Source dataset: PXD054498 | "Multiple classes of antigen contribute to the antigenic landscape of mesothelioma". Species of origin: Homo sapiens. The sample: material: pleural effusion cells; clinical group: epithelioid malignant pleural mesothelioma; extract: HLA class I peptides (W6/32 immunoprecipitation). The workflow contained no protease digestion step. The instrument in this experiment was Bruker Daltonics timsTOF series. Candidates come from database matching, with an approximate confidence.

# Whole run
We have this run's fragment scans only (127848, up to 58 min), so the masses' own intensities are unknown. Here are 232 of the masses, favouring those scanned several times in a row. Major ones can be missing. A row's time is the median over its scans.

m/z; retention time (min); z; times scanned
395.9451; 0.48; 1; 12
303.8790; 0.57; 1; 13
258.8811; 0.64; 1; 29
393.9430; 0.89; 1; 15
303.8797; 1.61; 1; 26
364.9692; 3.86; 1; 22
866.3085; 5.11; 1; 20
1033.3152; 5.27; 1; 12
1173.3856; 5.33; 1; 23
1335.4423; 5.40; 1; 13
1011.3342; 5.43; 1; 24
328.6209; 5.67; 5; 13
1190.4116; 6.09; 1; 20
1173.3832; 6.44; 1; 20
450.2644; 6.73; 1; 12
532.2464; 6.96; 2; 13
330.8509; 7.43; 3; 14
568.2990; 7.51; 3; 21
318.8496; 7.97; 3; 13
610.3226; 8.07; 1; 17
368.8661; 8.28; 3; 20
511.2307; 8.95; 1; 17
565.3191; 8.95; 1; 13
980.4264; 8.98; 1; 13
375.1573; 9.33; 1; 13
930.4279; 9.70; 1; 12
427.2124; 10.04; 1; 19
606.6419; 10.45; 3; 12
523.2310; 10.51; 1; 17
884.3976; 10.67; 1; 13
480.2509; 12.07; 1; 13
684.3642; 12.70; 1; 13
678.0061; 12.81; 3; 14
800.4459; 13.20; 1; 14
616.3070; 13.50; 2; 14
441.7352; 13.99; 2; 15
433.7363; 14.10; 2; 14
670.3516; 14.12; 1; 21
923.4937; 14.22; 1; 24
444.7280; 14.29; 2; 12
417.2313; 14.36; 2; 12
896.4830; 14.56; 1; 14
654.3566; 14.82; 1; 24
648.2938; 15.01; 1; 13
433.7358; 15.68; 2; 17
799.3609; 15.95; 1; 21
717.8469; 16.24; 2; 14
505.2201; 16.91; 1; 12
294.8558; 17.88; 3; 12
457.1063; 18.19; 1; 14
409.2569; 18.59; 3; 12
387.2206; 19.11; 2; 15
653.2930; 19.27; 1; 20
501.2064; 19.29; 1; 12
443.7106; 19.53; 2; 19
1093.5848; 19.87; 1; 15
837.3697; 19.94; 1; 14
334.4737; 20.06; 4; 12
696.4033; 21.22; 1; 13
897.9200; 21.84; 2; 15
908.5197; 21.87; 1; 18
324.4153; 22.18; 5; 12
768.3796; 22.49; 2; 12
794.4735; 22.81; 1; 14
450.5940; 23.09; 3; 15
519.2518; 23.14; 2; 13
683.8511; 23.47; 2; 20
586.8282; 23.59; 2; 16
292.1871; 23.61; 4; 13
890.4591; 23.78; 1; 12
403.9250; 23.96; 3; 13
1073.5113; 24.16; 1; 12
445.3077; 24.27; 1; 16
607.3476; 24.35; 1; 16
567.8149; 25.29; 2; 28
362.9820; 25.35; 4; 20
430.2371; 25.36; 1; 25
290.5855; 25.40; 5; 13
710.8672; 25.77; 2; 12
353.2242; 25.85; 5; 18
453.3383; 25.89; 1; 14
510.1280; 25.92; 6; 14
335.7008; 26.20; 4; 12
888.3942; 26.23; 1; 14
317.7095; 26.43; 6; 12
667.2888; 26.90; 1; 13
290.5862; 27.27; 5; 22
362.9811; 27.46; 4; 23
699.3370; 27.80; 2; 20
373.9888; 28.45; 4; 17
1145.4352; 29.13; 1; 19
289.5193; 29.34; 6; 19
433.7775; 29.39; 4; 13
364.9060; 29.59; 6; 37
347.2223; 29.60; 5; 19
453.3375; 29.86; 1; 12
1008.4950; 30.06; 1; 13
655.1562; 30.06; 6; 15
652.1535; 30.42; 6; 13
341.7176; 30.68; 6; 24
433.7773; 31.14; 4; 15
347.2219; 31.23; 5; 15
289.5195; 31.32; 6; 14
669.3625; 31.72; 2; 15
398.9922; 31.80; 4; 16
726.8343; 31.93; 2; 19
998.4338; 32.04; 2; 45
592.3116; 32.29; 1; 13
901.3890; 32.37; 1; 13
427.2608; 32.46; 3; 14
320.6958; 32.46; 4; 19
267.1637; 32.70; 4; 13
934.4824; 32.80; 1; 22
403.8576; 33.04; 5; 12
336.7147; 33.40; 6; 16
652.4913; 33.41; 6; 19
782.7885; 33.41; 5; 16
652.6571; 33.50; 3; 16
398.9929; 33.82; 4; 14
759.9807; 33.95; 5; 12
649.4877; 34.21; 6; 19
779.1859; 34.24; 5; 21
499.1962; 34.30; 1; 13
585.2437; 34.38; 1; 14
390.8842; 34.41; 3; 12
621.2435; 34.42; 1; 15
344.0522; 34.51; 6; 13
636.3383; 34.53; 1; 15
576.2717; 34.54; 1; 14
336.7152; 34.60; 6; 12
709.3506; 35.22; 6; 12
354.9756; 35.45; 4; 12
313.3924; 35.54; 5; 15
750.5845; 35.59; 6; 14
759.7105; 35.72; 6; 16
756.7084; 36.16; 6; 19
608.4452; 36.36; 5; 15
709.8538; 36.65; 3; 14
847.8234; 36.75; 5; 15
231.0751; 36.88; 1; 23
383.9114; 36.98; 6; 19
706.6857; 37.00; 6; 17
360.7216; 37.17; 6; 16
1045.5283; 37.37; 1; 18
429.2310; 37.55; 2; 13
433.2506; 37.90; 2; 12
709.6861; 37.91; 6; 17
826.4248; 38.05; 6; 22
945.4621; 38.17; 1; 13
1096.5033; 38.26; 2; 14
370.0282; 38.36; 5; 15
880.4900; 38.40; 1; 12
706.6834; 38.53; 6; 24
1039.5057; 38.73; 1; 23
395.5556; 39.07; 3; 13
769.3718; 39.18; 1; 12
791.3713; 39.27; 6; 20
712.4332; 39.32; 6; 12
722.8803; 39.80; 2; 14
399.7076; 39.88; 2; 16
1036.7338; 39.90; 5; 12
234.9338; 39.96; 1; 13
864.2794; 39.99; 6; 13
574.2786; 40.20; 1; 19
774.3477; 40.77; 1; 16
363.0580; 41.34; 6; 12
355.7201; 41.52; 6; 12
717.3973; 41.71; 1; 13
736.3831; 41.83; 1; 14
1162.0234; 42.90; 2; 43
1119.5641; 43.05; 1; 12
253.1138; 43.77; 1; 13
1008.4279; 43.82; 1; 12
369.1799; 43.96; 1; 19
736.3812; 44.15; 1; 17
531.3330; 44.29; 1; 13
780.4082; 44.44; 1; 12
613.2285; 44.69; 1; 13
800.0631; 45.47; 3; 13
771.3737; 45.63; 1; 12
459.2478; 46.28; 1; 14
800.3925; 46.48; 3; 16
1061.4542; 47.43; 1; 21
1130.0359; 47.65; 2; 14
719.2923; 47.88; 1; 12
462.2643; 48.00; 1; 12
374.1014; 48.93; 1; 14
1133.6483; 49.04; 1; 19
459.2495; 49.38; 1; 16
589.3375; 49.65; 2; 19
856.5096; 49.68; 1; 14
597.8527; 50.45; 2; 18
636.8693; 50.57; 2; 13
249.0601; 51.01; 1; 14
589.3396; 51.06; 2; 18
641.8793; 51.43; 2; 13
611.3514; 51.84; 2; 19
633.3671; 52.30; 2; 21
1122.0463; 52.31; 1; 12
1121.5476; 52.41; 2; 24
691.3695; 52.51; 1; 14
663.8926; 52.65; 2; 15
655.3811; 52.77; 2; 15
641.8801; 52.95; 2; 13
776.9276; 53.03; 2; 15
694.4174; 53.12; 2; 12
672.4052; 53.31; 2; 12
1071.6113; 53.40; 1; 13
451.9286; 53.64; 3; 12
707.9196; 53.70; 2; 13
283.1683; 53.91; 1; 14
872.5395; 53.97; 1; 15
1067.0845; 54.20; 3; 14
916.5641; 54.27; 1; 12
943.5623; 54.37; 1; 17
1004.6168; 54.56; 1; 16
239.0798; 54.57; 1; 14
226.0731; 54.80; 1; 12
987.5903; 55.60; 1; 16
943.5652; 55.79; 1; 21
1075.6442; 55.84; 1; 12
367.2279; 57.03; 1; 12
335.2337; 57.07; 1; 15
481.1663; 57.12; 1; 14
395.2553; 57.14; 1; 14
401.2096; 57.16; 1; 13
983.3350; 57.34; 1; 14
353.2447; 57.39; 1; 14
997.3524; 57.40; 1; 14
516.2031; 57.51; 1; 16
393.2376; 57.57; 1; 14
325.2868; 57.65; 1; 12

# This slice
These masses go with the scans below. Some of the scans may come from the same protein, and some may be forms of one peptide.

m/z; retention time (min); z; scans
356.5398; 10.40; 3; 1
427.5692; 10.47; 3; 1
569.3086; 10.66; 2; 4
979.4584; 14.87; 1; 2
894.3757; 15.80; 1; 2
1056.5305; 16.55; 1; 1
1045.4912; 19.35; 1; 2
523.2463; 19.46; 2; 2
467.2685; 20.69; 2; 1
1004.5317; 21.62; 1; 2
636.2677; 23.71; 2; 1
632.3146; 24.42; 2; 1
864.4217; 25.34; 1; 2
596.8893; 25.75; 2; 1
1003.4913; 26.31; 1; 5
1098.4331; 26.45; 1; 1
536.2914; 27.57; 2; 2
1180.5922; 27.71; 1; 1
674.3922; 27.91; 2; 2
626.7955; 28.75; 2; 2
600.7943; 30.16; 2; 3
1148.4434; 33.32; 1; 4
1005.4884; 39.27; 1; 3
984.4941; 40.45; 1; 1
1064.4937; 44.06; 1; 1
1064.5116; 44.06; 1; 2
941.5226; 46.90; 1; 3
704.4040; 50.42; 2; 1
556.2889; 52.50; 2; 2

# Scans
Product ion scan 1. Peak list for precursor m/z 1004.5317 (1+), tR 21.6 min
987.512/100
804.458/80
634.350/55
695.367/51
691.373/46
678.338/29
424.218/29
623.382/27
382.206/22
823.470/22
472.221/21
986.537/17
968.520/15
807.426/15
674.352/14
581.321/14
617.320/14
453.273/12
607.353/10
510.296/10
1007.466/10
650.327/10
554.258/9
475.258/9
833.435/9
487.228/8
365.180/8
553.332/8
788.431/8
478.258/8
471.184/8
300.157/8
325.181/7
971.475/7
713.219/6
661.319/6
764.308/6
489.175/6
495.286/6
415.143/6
Fragment annotation: 424.218 y3, 634.350 y5, 691.373 y6, 804.458 y7, 581.321 b6, 695.367 b7, 823.470 b8, 617.320 y5-NH3, 674.352 y6-NH3, 678.338 b7-NH3, 553.332 a6, 986.537 p-H2O, 987.512 p-NH3, 300.157 int ELG, 325.181 int PLN, 382.206 int GPLN, 453.273 int PLNK
Possible peptides:
1) AELGPLNKY: secure, 99%
From: Tyrosine-protein kinase SYK (SYK, P43405)

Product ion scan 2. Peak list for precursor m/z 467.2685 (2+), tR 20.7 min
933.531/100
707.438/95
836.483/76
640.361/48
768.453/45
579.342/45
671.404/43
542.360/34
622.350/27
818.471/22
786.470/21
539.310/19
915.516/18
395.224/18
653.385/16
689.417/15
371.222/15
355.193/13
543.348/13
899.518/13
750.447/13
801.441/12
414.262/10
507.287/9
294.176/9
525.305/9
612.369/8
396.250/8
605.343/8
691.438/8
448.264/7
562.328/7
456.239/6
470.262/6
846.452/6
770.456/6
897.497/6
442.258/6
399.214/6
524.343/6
Fragment annotation: 294.176 y2, 395.224 y3, 579.342 y5, 707.438 y6, 836.483 y7, 355.193 b3, 539.310 b5, 640.361 b6, 768.453 b7, 689.417 y6-H2O, 818.471 y7-H2O, 622.350 b6-H2O, 750.447 b7-H2O, 612.369 a6, 933.531 p, 371.222 int EKL, 414.262 int KLAT, 442.258 int EKLA
Possible peptides:
1) PEKLATKF: secure, 99%
From: Proteasome adapter and scaffold protein ECM29 (ECPAS, Q5VYK3)

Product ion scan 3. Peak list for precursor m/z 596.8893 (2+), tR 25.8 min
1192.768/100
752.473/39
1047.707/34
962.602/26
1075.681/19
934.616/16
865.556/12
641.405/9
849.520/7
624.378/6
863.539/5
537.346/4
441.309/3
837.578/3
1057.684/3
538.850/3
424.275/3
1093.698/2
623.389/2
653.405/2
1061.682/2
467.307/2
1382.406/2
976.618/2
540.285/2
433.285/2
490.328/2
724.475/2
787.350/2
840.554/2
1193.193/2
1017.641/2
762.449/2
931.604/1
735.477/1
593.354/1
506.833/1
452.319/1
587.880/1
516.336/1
Fragment annotation: 441.309 y4, 840.554 y8, 1093.698 y10, 537.346 b5, 624.378 b6, 752.473 b7, 849.520 b8, 962.602 b9, 1075.681 b10, 538.850 y10-NH3²⁺, 1057.684 b10-H2O, 724.475 a7, 934.616 a9, 1047.707 a10, 587.880 p-H2O²⁺, 1192.768 p, 452.319 int KPII, 653.405 int PRIASK
Possible peptides:
1) VPRIASKPIIV: secure, 99%
From: Phosphatidylinositol-3,5-bisphosphate 3-phosphatase MTMR6 (MTMR6, Q9Y217)

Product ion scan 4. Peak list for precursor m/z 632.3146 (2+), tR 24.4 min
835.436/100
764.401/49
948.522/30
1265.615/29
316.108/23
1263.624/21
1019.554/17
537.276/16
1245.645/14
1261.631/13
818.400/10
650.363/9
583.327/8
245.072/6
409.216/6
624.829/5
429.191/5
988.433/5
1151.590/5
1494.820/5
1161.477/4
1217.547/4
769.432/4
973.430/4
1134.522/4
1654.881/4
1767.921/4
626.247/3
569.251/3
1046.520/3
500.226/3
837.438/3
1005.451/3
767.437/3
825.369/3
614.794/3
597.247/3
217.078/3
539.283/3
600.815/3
Fragment annotation: 409.216 y3, 537.276 y4, 650.363 y5, 764.401 y6, 835.436 y7, 948.522 y8, 1019.554 y9, 245.072 b2, 316.108 b3, 429.191 b4, 500.226 b5, 818.400 y7-NH3, 597.247 b6-NH3, 217.078 a2, 1263.624 p
Possible peptides:
1) DEAIANLQRAY: secure, 99%
From: E3 ubiquitin-protein ligase CHIP (STUB1, Q9UNE7)

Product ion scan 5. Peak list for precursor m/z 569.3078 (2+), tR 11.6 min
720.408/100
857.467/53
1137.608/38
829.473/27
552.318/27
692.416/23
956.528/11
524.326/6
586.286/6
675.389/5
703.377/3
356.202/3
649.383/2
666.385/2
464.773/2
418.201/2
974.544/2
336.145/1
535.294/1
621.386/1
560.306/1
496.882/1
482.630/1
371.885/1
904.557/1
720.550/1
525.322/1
Fragment annotation: 418.201 y3, 586.286 y5, 356.202 b3, 552.318 b5, 649.383 b6, 720.408 b7, 857.467 b8, 956.528 b9, 535.294 b5-NH3, 703.377 b7-NH3, 524.326 a5, 692.416 a7, 829.473 a8, 560.306 p-H2O²⁺, 1137.608 p, 525.322 a5 iso1
Possible peptides:
1) RAQPVPAHVY: secure, 99%
From: Protein FAM161B (FAM161B, Q96MY7)

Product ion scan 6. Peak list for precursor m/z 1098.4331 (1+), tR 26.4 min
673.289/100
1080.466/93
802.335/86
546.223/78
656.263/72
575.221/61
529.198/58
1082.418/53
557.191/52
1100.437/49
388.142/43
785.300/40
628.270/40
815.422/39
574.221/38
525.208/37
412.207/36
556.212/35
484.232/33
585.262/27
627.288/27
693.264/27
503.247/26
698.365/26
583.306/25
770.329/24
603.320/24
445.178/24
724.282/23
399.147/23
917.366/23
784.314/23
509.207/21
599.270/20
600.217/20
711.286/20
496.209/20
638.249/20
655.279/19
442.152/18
Fragment annotation: 525.208 y4, 711.286 y5, 388.142 b4, 574.221 b5, 673.289 b6, 802.335 b7, 917.366 b8, 693.264 y5-H2O, 556.212 b5-H2O, 557.191 b5-NH3, 655.279 b6-H2O, 656.263 b6-NH3, 784.314 b7-H2O, 785.300 b7-NH3, 546.223 a5
Possible peptides:
1) SENGWVEDY: secure, 99%
From: E3 ubiquitin-protein ligase CHIP (STUB1, Q9UNE7)

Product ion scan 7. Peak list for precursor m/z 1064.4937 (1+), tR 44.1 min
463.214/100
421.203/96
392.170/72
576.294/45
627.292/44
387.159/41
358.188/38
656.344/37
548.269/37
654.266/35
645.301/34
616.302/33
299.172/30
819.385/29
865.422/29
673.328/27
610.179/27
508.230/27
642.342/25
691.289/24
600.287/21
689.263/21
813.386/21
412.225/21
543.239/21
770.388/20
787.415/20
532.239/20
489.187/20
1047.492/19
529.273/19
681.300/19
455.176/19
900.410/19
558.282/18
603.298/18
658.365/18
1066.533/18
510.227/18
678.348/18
Fragment annotation: 421.203 y4, 508.230 y5, 678.348 y7, 387.159 b3, 1047.492 p-NH3
Possible peptides:
1) AEWLGSPASF: probable, 90%
From: Protein FAM161B (FAM161B, Q96MY7)

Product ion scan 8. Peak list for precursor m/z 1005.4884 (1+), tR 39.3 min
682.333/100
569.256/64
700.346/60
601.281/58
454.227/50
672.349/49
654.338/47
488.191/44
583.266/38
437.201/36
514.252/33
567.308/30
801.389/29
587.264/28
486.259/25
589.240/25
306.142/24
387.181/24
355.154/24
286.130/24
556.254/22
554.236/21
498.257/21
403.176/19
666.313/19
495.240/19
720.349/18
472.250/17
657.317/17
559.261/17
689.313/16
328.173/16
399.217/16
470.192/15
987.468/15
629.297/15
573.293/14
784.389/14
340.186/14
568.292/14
Fragment annotation: 306.142 y2, 720.349 y6, 286.130 b3, 399.217 b4, 514.252 b5, 601.281 b6, 700.346 b7, 801.389 b8, 589.240 y5-H2O, 583.266 b6-H2O, 682.333 b7-H2O, 672.349 a7, 987.468 p-H2O, 403.176 int DSVT
Possible peptides:
1) GEVIDSVTW: secure, 99%
From: Heparanase (HPSE, Q9Y251)

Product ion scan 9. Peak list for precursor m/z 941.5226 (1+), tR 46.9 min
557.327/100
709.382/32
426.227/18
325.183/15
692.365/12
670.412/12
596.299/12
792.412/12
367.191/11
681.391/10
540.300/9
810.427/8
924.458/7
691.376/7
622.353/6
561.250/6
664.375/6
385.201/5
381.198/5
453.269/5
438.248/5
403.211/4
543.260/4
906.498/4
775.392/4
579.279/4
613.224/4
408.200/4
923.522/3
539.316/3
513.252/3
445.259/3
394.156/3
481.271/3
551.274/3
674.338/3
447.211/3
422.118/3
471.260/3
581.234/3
Fragment annotation: 557.327 y5, 670.412 y6, 385.201 b4, 596.299 b6, 709.382 b7, 810.427 b8, 539.316 y5-H2O, 540.300 y5-NH3, 367.191 b4-H2O, 579.279 b6-NH3, 691.376 b7-H2O, 692.365 b7-NH3, 792.412 b8-H2O, 681.391 a7, 923.522 p-H2O, 325.183 int LPN, 426.227 int PNIT, 622.353 int PSLPNI
Possible peptides:
1) SPSLPNITL: secure, 99%
From: Histone deacetylase 9 (HDAC9, Q9UKV0) (or a close relative)

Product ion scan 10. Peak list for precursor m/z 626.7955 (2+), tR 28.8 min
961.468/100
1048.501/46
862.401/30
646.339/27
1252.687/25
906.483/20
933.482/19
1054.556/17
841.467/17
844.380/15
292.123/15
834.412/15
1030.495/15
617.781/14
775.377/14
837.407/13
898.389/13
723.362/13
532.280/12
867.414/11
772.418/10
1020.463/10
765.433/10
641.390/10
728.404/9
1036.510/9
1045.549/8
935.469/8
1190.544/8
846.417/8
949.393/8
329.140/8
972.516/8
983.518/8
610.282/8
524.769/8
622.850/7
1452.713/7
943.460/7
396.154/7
Fragment annotation: 292.123 y2, 532.280 b4, 646.339 b5, 775.377 b6, 862.401 b7, 961.468 b8, 1048.501 b9, 524.769 b9²⁺, 844.380 b7-H2O, 943.460 b8-H2O, 1030.495 b9-H2O, 834.412 a7, 933.482 a8, 617.781 p-H2O²⁺
Possible peptides:
1) REFVNESVSW: secure, 99%
From: NEDD4-binding protein 1 (N4BP1, O75113)

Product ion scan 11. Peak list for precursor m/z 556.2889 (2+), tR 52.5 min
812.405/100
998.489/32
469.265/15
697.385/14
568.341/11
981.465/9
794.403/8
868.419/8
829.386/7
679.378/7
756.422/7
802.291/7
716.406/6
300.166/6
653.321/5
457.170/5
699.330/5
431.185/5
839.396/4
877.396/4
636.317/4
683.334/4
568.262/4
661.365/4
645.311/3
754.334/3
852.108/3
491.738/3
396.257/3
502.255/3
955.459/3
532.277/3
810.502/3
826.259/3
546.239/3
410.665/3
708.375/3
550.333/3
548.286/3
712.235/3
Fragment annotation: 469.265 y4, 568.341 y5, 697.385 y6, 812.405 y7, 998.489 y8, 300.166 b2, 550.333 y5-H2O, 679.378 y6-H2O, 794.403 y7-H2O
Possible peptides:
1) LWDEVLSHL: secure, 99%
From: E3 ubiquitin-protein ligase UHRF2 (UHRF2, Q96PU4)

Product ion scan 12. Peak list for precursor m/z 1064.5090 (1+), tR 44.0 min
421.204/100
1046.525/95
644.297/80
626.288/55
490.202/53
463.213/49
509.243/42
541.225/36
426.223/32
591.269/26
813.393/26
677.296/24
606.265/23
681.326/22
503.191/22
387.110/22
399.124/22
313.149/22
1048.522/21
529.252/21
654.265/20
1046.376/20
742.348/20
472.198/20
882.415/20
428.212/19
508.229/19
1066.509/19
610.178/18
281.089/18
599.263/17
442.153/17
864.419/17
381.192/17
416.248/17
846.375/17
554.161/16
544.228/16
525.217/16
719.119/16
Fragment annotation: 421.204 y4, 508.229 y5, 864.419 y8, 644.297 b6, 626.288 b6-H2O, 1046.525 p-H2O, 313.149 int GSPA
Possible peptides:
1) AEWLGSPASF: probable, 90%
From: Protein FAM161B (FAM161B, Q96MY7)

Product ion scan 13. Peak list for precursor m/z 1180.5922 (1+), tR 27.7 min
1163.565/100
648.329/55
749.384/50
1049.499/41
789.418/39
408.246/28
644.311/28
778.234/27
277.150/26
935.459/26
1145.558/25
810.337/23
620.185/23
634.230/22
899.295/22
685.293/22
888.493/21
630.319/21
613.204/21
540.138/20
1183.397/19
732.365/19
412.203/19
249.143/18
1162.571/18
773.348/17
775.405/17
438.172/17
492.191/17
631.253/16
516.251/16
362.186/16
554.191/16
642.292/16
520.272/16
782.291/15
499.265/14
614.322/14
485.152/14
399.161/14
Fragment annotation: 789.418 y6, 888.493 y7, 520.272 b4, 648.329 b5, 749.384 b6, 935.459 b7, 1049.499 b8, 516.251 y4-NH3, 644.311 y5-NH3, 630.319 b5-H2O, 732.365 b6-NH3, 1162.571 p-H2O, 1163.565 p-NH3
Possible peptides:
1) EYVKQTWNL: secure, 99%
From: Tyrosine-protein kinase SYK (SYK, P43405)

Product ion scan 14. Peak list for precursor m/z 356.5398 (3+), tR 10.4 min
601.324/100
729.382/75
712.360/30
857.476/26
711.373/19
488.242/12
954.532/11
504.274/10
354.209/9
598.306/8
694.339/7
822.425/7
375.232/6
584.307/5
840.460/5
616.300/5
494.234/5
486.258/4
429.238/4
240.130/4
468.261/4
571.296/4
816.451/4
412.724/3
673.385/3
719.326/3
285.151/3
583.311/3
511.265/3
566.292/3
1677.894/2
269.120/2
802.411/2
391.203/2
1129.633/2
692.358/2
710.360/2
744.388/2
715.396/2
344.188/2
Fragment annotation: 375.232 y3, 504.274 y4, 601.324 y5, 729.382 y6, 857.476 y7, 429.238 y7²⁺, 954.532 y8, 486.258 y4-H2O, 583.311 y5-H2O, 711.373 y6-H2O, 712.360 y6-NH3, 354.209 int PKQ, 511.265 int QPER
Possible peptides:
1) LPKQPERSL: secure, 99%
From: Transmembrane protein 127 (TMEM127, O75204)

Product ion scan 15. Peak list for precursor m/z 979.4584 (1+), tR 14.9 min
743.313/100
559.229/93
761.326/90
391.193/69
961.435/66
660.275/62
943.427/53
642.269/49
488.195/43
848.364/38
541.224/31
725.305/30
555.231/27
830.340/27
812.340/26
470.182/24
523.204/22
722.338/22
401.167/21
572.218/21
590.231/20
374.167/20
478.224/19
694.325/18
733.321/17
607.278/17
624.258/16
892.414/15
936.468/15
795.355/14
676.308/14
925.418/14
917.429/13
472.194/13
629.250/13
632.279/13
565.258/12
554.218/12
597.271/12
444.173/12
Fragment annotation: 607.278 y6, 694.325 y7, 795.355 y8, 892.414 y9, 488.195 b5, 559.229 b6, 660.275 b7, 761.326 b8, 848.364 b9, 676.308 y7-H2O, 470.182 b5-H2O, 541.224 b6-H2O, 642.269 b7-H2O, 743.313 b8-H2O, 830.340 b9-H2O, 632.279 a7, 733.321 a8, 961.435 p-H2O, 401.167 int PTSD, 472.194 int PTSDA
Possible peptides:
1) SPTSDATTSL: secure, 99%
From: Protein numb homolog (NUMB, P49757)
Further peaks fit a co-eluting peptide: SEAQSSPQF (1+, m/z 980.43): 391.193 y3, 478.224 y4, 565.258 y5, 590.231 b6

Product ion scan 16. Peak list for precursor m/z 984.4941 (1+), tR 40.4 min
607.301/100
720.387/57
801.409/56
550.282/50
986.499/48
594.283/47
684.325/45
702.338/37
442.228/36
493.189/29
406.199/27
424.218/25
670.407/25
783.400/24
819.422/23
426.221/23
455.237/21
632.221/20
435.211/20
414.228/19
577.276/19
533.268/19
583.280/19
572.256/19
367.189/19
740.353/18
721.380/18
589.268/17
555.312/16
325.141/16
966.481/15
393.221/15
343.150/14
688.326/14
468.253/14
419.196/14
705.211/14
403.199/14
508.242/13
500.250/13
Fragment annotation: 550.282 y5, 607.301 y6, 720.387 y7, 435.211 b4, 819.422 b8, 702.338 b7-H2O, 801.409 b8-H2O, 966.481 p-H2O, 721.380 y7 iso1
Possible peptides:
1) TYIGPSTVF: secure, 99%
From: Protein HIRA (HIRA, P54198)

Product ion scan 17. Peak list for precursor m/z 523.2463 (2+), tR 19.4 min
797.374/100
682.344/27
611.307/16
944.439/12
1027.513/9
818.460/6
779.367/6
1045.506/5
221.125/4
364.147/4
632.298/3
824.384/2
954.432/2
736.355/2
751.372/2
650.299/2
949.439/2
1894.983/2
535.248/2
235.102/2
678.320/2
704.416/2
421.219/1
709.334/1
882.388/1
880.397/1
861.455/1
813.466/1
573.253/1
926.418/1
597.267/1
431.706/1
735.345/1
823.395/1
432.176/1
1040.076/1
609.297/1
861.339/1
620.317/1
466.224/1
Fragment annotation: 611.307 y5, 682.344 y6, 797.374 y7, 944.439 y8, 364.147 b3, 678.320 b6, 779.367 b7, 880.397 b8, 926.418 y8-H2O, 431.706 b8-H2O²⁺, 221.125 a2, 751.372 a7
Possible peptides:
1) TFDASRTTF: secure, 99%
From: Protein numb homolog (NUMB, P49757)

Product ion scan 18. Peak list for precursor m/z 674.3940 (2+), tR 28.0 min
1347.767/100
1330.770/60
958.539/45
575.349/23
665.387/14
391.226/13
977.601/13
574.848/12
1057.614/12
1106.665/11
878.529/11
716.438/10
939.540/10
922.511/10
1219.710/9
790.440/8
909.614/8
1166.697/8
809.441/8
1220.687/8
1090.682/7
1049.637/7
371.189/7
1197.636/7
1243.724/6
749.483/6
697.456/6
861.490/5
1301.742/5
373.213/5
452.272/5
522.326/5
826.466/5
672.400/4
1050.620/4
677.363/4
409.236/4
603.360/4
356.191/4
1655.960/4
Fragment annotation: 409.236 y3, 522.326 y4, 749.483 y6, 878.529 y7, 977.601 y8, 1090.682 y9, 1219.710 y10, 371.189 b3, 826.466 b7, 939.540 b8, 1166.697 b10, 391.226 y3-H2O, 861.490 y7-NH3, 809.441 b7-NH3, 922.511 b8-NH3, 1049.637 b9-H2O, 1050.620 b9-NH3, 574.848 b10-H2O²⁺, 575.349 b10-NH3²⁺, 665.387 p-H2O²⁺, 1347.767 p
Possible peptides:
1) QEIVEKVIKVY: secure, 99%
From: NEDD4-binding protein 1 (N4BP1, O75113)

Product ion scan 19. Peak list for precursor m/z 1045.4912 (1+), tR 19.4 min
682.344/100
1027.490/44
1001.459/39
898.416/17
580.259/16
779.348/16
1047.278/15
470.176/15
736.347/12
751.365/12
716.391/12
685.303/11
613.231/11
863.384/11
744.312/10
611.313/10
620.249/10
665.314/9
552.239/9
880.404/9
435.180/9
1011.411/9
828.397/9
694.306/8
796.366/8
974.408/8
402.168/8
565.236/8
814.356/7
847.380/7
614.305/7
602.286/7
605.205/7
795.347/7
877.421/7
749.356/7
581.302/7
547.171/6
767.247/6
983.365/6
The same neutral mass as scan 17, in a different charge state and at about the same time. The peaks in common include that scan's b8, y5 and y6.
Fragment annotation: 611.313 y5, 682.344 y6, 435.180 b4, 779.348 b7, 880.404 b8, 665.314 y6-NH3, 863.384 b8-NH3, 751.365 a7, 1027.490 p-H2O
Possible peptides:
1) TFDASRTTF: secure, 98%
From: Protein numb homolog (NUMB, P49757)

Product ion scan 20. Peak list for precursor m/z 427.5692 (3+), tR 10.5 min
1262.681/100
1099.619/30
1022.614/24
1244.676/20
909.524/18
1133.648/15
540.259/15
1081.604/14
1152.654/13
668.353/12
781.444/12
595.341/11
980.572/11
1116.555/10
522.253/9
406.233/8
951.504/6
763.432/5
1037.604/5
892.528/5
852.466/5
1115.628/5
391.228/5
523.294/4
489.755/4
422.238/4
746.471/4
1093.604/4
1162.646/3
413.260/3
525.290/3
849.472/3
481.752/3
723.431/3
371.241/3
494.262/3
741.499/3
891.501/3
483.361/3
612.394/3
Fragment annotation: 540.259 y4, 668.353 y5, 781.444 y6, 391.228 y6²⁺, 909.524 y7, 1022.614 y8, 1099.619 b9, 522.253 y4-H2O, 763.432 y6-H2O, 891.501 y7-H2O, 892.528 y7-NH3, 1133.648 y9-H2O, 595.341 b5-H2O, 723.431 b6-H2O, 852.466 b7-H2O, 980.572 b8-H2O, 1081.604 b9-H2O, 483.361 int LKLK
Possible peptides:
1) EELKLKEKTY: secure, 99%
From: Phosphatidylinositol-3,5-bisphosphate 3-phosphatase MTMR6 (MTMR6, Q9Y217)

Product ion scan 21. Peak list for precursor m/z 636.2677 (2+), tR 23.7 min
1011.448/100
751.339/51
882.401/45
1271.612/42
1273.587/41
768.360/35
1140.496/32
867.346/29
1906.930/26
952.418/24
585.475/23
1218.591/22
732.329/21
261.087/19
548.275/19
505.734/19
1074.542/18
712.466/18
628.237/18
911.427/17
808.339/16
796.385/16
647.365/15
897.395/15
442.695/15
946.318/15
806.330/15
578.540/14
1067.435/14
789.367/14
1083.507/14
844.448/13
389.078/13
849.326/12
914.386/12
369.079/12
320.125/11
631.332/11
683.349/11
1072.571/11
Fragment annotation: 320.125 y2, 882.401 y7, 1011.448 y8, 1140.496 y9, 261.087 b2, 732.329 b6, 789.367 b7, 952.418 b8, 1067.435 b9
Possible peptides:
1) MEESVRGYDW: secure, 99%
From: Carbohydrate sulfotransferase 12 (CHST12, Q9NRB3)

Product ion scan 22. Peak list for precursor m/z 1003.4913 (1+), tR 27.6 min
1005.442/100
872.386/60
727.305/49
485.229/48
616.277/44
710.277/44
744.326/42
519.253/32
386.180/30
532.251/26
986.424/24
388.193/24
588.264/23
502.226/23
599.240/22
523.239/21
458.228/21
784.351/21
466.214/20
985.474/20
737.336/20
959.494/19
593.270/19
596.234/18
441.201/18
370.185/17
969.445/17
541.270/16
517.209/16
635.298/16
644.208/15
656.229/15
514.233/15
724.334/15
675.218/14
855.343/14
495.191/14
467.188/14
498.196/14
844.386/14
Fragment annotation: 519.253 y4, 485.229 b5, 616.277 b6, 744.326 b7, 872.386 b8, 502.226 y4-NH3, 599.240 b6-NH3, 727.305 b7-NH3, 855.343 b8-NH3, 844.386 a8, 985.474 p-H2O
Possible peptides:
1) AEANVMQQL: favoured, 75%
2) NDRMVQQL: outside chance, 15%
More than one peptide fits the precursor and some of the fragments.
From: Tyrosine-protein kinase SYK (SYK, P43405), if the peptide is right

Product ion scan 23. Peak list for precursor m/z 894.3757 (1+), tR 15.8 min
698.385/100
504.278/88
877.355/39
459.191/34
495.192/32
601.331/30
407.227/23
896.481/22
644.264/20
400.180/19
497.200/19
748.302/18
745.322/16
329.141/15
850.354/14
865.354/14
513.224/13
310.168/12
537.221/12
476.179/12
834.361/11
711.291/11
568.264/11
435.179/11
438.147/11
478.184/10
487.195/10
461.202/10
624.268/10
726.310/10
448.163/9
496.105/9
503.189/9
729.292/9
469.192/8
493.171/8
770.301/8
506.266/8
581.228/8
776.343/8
Fragment annotation: 537.221 y6, 487.195 b4, 729.292 b8, 469.192 b4-H2O, 711.291 b8-H2O, 877.355 p-NH3
Possible peptides:
1) LDEEGAGGF: uncertain, 45%
2) EEVEGQGF: uncertain, 40%
3) something else: outside chance, 15%
More than one peptide fits the precursor and some of the fragments.

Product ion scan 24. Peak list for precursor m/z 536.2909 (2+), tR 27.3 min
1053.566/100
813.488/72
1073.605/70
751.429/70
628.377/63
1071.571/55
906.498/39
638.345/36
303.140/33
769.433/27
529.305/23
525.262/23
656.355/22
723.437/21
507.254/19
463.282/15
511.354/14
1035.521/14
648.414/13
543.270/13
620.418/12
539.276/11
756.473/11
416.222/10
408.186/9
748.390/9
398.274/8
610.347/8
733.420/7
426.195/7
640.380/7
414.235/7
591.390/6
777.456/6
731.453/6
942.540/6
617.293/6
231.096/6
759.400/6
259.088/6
Fragment annotation: 303.140 y2, 416.222 y3, 529.305 y4, 628.377 y5, 756.473 y6, 813.488 y7, 942.540 y8, 259.088 b2, 543.270 b5, 656.355 b6, 769.433 b7, 906.498 b8, 426.195 b4-H2O, 525.262 b5-H2O, 638.345 b6-H2O, 751.429 b7-H2O, 231.096 a2, 1071.571 p, 398.274 int GKVL, 414.235 int EGKV
Possible peptides:
1) EEGKVLIHF: secure, 99%
From: PHD finger protein 20 (PHF20, Q9BVI0)

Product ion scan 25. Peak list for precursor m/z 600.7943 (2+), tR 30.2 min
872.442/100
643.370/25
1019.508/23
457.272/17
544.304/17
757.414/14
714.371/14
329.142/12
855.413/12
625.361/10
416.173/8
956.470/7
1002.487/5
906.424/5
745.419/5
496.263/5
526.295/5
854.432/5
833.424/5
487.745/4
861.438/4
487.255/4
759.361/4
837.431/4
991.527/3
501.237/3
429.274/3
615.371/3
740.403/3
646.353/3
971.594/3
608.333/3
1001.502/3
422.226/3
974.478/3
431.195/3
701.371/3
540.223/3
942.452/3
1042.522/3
Fragment annotation: 329.142 y2, 1042.522 y9, 457.272 b5, 544.304 b6, 643.370 b7, 757.414 b8, 872.442 b9, 1019.508 b10, 526.295 b6-H2O, 625.361 b7-H2O, 854.432 b9-H2O, 855.413 b9-NH3, 1001.502 b10-H2O, 1002.487 b10-NH3, 429.274 a5, 615.371 a7, 416.173 int SVND
Possible peptides:
1) GTKGLSVNDFY: secure, 99%
From: Phosphatidylinositol-3,5-bisphosphate 3-phosphatase MTMR6 (MTMR6, Q9Y217)

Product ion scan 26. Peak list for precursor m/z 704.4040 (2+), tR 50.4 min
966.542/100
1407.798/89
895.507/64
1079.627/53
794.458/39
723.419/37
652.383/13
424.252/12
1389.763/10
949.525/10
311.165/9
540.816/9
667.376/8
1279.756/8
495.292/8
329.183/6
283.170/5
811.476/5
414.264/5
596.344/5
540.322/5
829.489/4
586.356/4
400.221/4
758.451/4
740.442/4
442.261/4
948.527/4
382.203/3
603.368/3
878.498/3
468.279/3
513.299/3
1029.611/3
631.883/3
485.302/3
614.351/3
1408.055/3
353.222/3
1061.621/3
Fragment annotation: 652.383 y5, 723.419 y6, 794.458 y7, 895.507 y8, 966.542 y9, 1079.627 y10, 540.322 y10²⁺, 1279.756 y12, 329.183 b4, 442.261 b5, 513.299 b6, 614.351 b7, 878.498 y8-NH3, 948.527 y9-H2O, 949.525 y9-NH3, 1061.621 y10-H2O, 311.165 b4-H2O, 424.252 b5-H2O, 495.292 b6-H2O, 596.344 b7-H2O, 667.376 b8-H2O, 414.264 a5, 485.302 a6, 586.356 a7, 1407.798 p
Possible peptides:
1) GASILATAANLLRH: secure, 99%
From: Transmembrane protein 127 (TMEM127, O75204)

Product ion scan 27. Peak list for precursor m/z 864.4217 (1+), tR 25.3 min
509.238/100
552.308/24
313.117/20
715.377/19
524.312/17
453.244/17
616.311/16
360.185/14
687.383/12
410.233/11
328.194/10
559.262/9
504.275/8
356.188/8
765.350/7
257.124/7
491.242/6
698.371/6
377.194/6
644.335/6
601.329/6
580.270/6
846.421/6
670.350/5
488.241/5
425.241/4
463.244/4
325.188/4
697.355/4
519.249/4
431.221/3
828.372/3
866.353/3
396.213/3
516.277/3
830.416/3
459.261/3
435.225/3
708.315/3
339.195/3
Fragment annotation: 313.117 y2, 509.238 y4, 580.270 y5, 708.315 y7, 765.350 y8, 356.188 b5, 453.244 b6, 552.308 b7, 715.377 b8, 435.225 b6-H2O, 697.355 b8-H2O, 328.194 a5, 425.241 a6, 524.312 a7, 687.383 a8, 846.421 p-H2O, 257.124 int GAGA, 325.188 int GAPV, 360.185 int PVY, 431.221 int APVY
Possible peptides:
1) VGAGAPVYM: secure, 99%
From: Histone H2A type 2-A (H2AC18, Q6FI13) (or a close relative)

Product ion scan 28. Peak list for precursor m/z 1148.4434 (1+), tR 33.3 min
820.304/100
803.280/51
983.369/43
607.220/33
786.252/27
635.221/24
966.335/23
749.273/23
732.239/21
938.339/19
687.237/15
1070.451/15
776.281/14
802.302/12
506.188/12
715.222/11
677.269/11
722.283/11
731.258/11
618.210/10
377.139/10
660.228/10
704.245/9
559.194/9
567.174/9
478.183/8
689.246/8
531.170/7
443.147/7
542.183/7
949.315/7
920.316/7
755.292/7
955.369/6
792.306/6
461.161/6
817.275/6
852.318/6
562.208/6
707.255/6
Fragment annotation: 377.139 b3, 506.188 b4, 635.221 b5, 749.273 b6, 820.304 b7, 983.369 b8, 755.292 y6-NH3, 618.210 b5-NH3, 731.258 b6-H2O, 732.239 b6-NH3, 802.302 b7-H2O, 803.280 b7-NH3, 966.335 b8-NH3, 478.183 a4, 792.306 a7, 955.369 a8
Possible peptides:
1) NFDEENAYF: secure, 99%
From: ATP-dependent RNA helicase DDX42 (DDX42, Q86XP3)

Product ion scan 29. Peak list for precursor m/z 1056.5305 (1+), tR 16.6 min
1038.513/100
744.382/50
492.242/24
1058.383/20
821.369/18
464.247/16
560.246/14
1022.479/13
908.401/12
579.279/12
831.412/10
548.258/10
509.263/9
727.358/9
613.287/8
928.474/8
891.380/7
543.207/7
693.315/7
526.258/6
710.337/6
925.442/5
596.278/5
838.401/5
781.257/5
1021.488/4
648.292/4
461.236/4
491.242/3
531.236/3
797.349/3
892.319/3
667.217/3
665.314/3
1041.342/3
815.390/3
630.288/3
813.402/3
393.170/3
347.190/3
Fragment annotation: 347.190 y3, 461.236 y4, 548.258 y5, 744.382 y7, 831.412 y8, 928.474 y9, 509.263 b5, 596.278 b6, 710.337 b7, 838.401 b8, 925.442 b9, 531.236 y5-NH3, 630.288 y6-NH3, 727.358 y7-NH3, 813.402 y8-H2O, 491.242 b5-H2O, 492.242 b5-NH3, 579.279 b6-NH3, 693.315 b7-NH3, 821.369 b8-NH3, 908.401 b9-NH3, 1038.513 p-H2O, 526.258 int PVSNQ, 613.287 int PVSNQS
Possible peptides:
1) QPSPVSNQSL: secure, 99%
From: AN1-type zinc finger protein 6 (ZFAND6, Q6FIF0)

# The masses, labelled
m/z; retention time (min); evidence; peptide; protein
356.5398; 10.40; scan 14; LPKQPERSL; TMEM127
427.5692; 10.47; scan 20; EELKLKEKTY; MTMR6
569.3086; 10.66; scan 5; RAQPVPAHVY; FAM161B
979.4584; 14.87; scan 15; SPTSDATTSL; NUMB
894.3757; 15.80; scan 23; LDEEGAGGF (only a guess); -
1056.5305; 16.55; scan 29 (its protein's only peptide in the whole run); QPSPVSNQSL; ZFAND6 (rests on one peptide)
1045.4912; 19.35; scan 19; TFDASRTTF; NUMB
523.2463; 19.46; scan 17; TFDASRTTF; NUMB
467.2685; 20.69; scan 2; PEKLATKF; ECPAS
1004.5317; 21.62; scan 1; AELGPLNKY; SYK
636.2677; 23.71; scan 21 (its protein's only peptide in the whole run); MEESVRGYDW; CHST12 (rests on one peptide)
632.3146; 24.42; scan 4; DEAIANLQRAY; STUB1
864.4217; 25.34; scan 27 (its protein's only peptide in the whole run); VGAGAPVYM; H2AC18 (or a close relative) (rests on one peptide)
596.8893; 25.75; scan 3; VPRIASKPIIV; MTMR6
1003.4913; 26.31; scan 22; AEANVMQQL (uncertain); SYK, if the peptide is right
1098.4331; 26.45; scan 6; SENGWVEDY; STUB1
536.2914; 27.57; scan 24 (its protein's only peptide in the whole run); EEGKVLIHF; PHF20 (rests on one peptide)
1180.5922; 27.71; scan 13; EYVKQTWNL; SYK
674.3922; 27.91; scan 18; QEIVEKVIKVY; N4BP1
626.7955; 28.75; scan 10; REFVNESVSW; N4BP1
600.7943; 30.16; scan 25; GTKGLSVNDFY; MTMR6
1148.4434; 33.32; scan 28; NFDEENAYF; DDX42
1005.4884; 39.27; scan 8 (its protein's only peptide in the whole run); GEVIDSVTW; HPSE (rests on one peptide)
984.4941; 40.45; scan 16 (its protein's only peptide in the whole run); TYIGPSTVF; HIRA (rests on one peptide)
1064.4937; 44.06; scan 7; AEWLGSPASF; FAM161B
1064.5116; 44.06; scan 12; AEWLGSPASF; FAM161B
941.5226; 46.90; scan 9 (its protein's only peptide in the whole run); SPSLPNITL; HDAC9 (or a close relative) (rests on one peptide)
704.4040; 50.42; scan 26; GASILATAANLLRH; TMEM127
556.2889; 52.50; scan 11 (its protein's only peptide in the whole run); LWDEVLSHL; UHRF2 (rests on one peptide)

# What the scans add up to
- Scans 1 and 13: 2 peptides of Tyrosine-protein kinase SYK (SYK, P43405). These scans cover residues 130-138 and 451-459 of its 635 residues. Scan 22 may belong here too.
- Scans 3, 20 and 25: 3 peptides of Phosphatidylinositol-3,5-bisphosphate 3-phosphatase MTMR6 (MTMR6, Q9Y217). These scans cover residues 165-175, 289-299 and 446-455 of its 621 residues.
- Scans 4 and 6: 2 peptides of E3 ubiquitin-protein ligase CHIP (STUB1, Q9UNE7). These scans cover residues 111-121 and 295-303 of its 303 residues.
- Scans 5, 7 and 12: 2 peptides of Protein FAM161B (FAM161B, Q96MY7). These scans cover residues 186-195 and 217-226 of its 647 residues.
- Scans 10 and 18: 2 peptides of NEDD4-binding protein 1 (N4BP1, O75113). These scans cover residues 361-371 and 726-735 of its 896 residues.
- Scans 14 and 26: 2 peptides of Transmembrane protein 127 (TMEM127, O75204). These scans cover residues 23-31 and 185-198 of its 238 residues.
- Scans 15, 17 and 19: 2 peptides of Protein numb homolog (NUMB, P49757). These scans cover residues 181-189 and 244-253 of its 651 residues.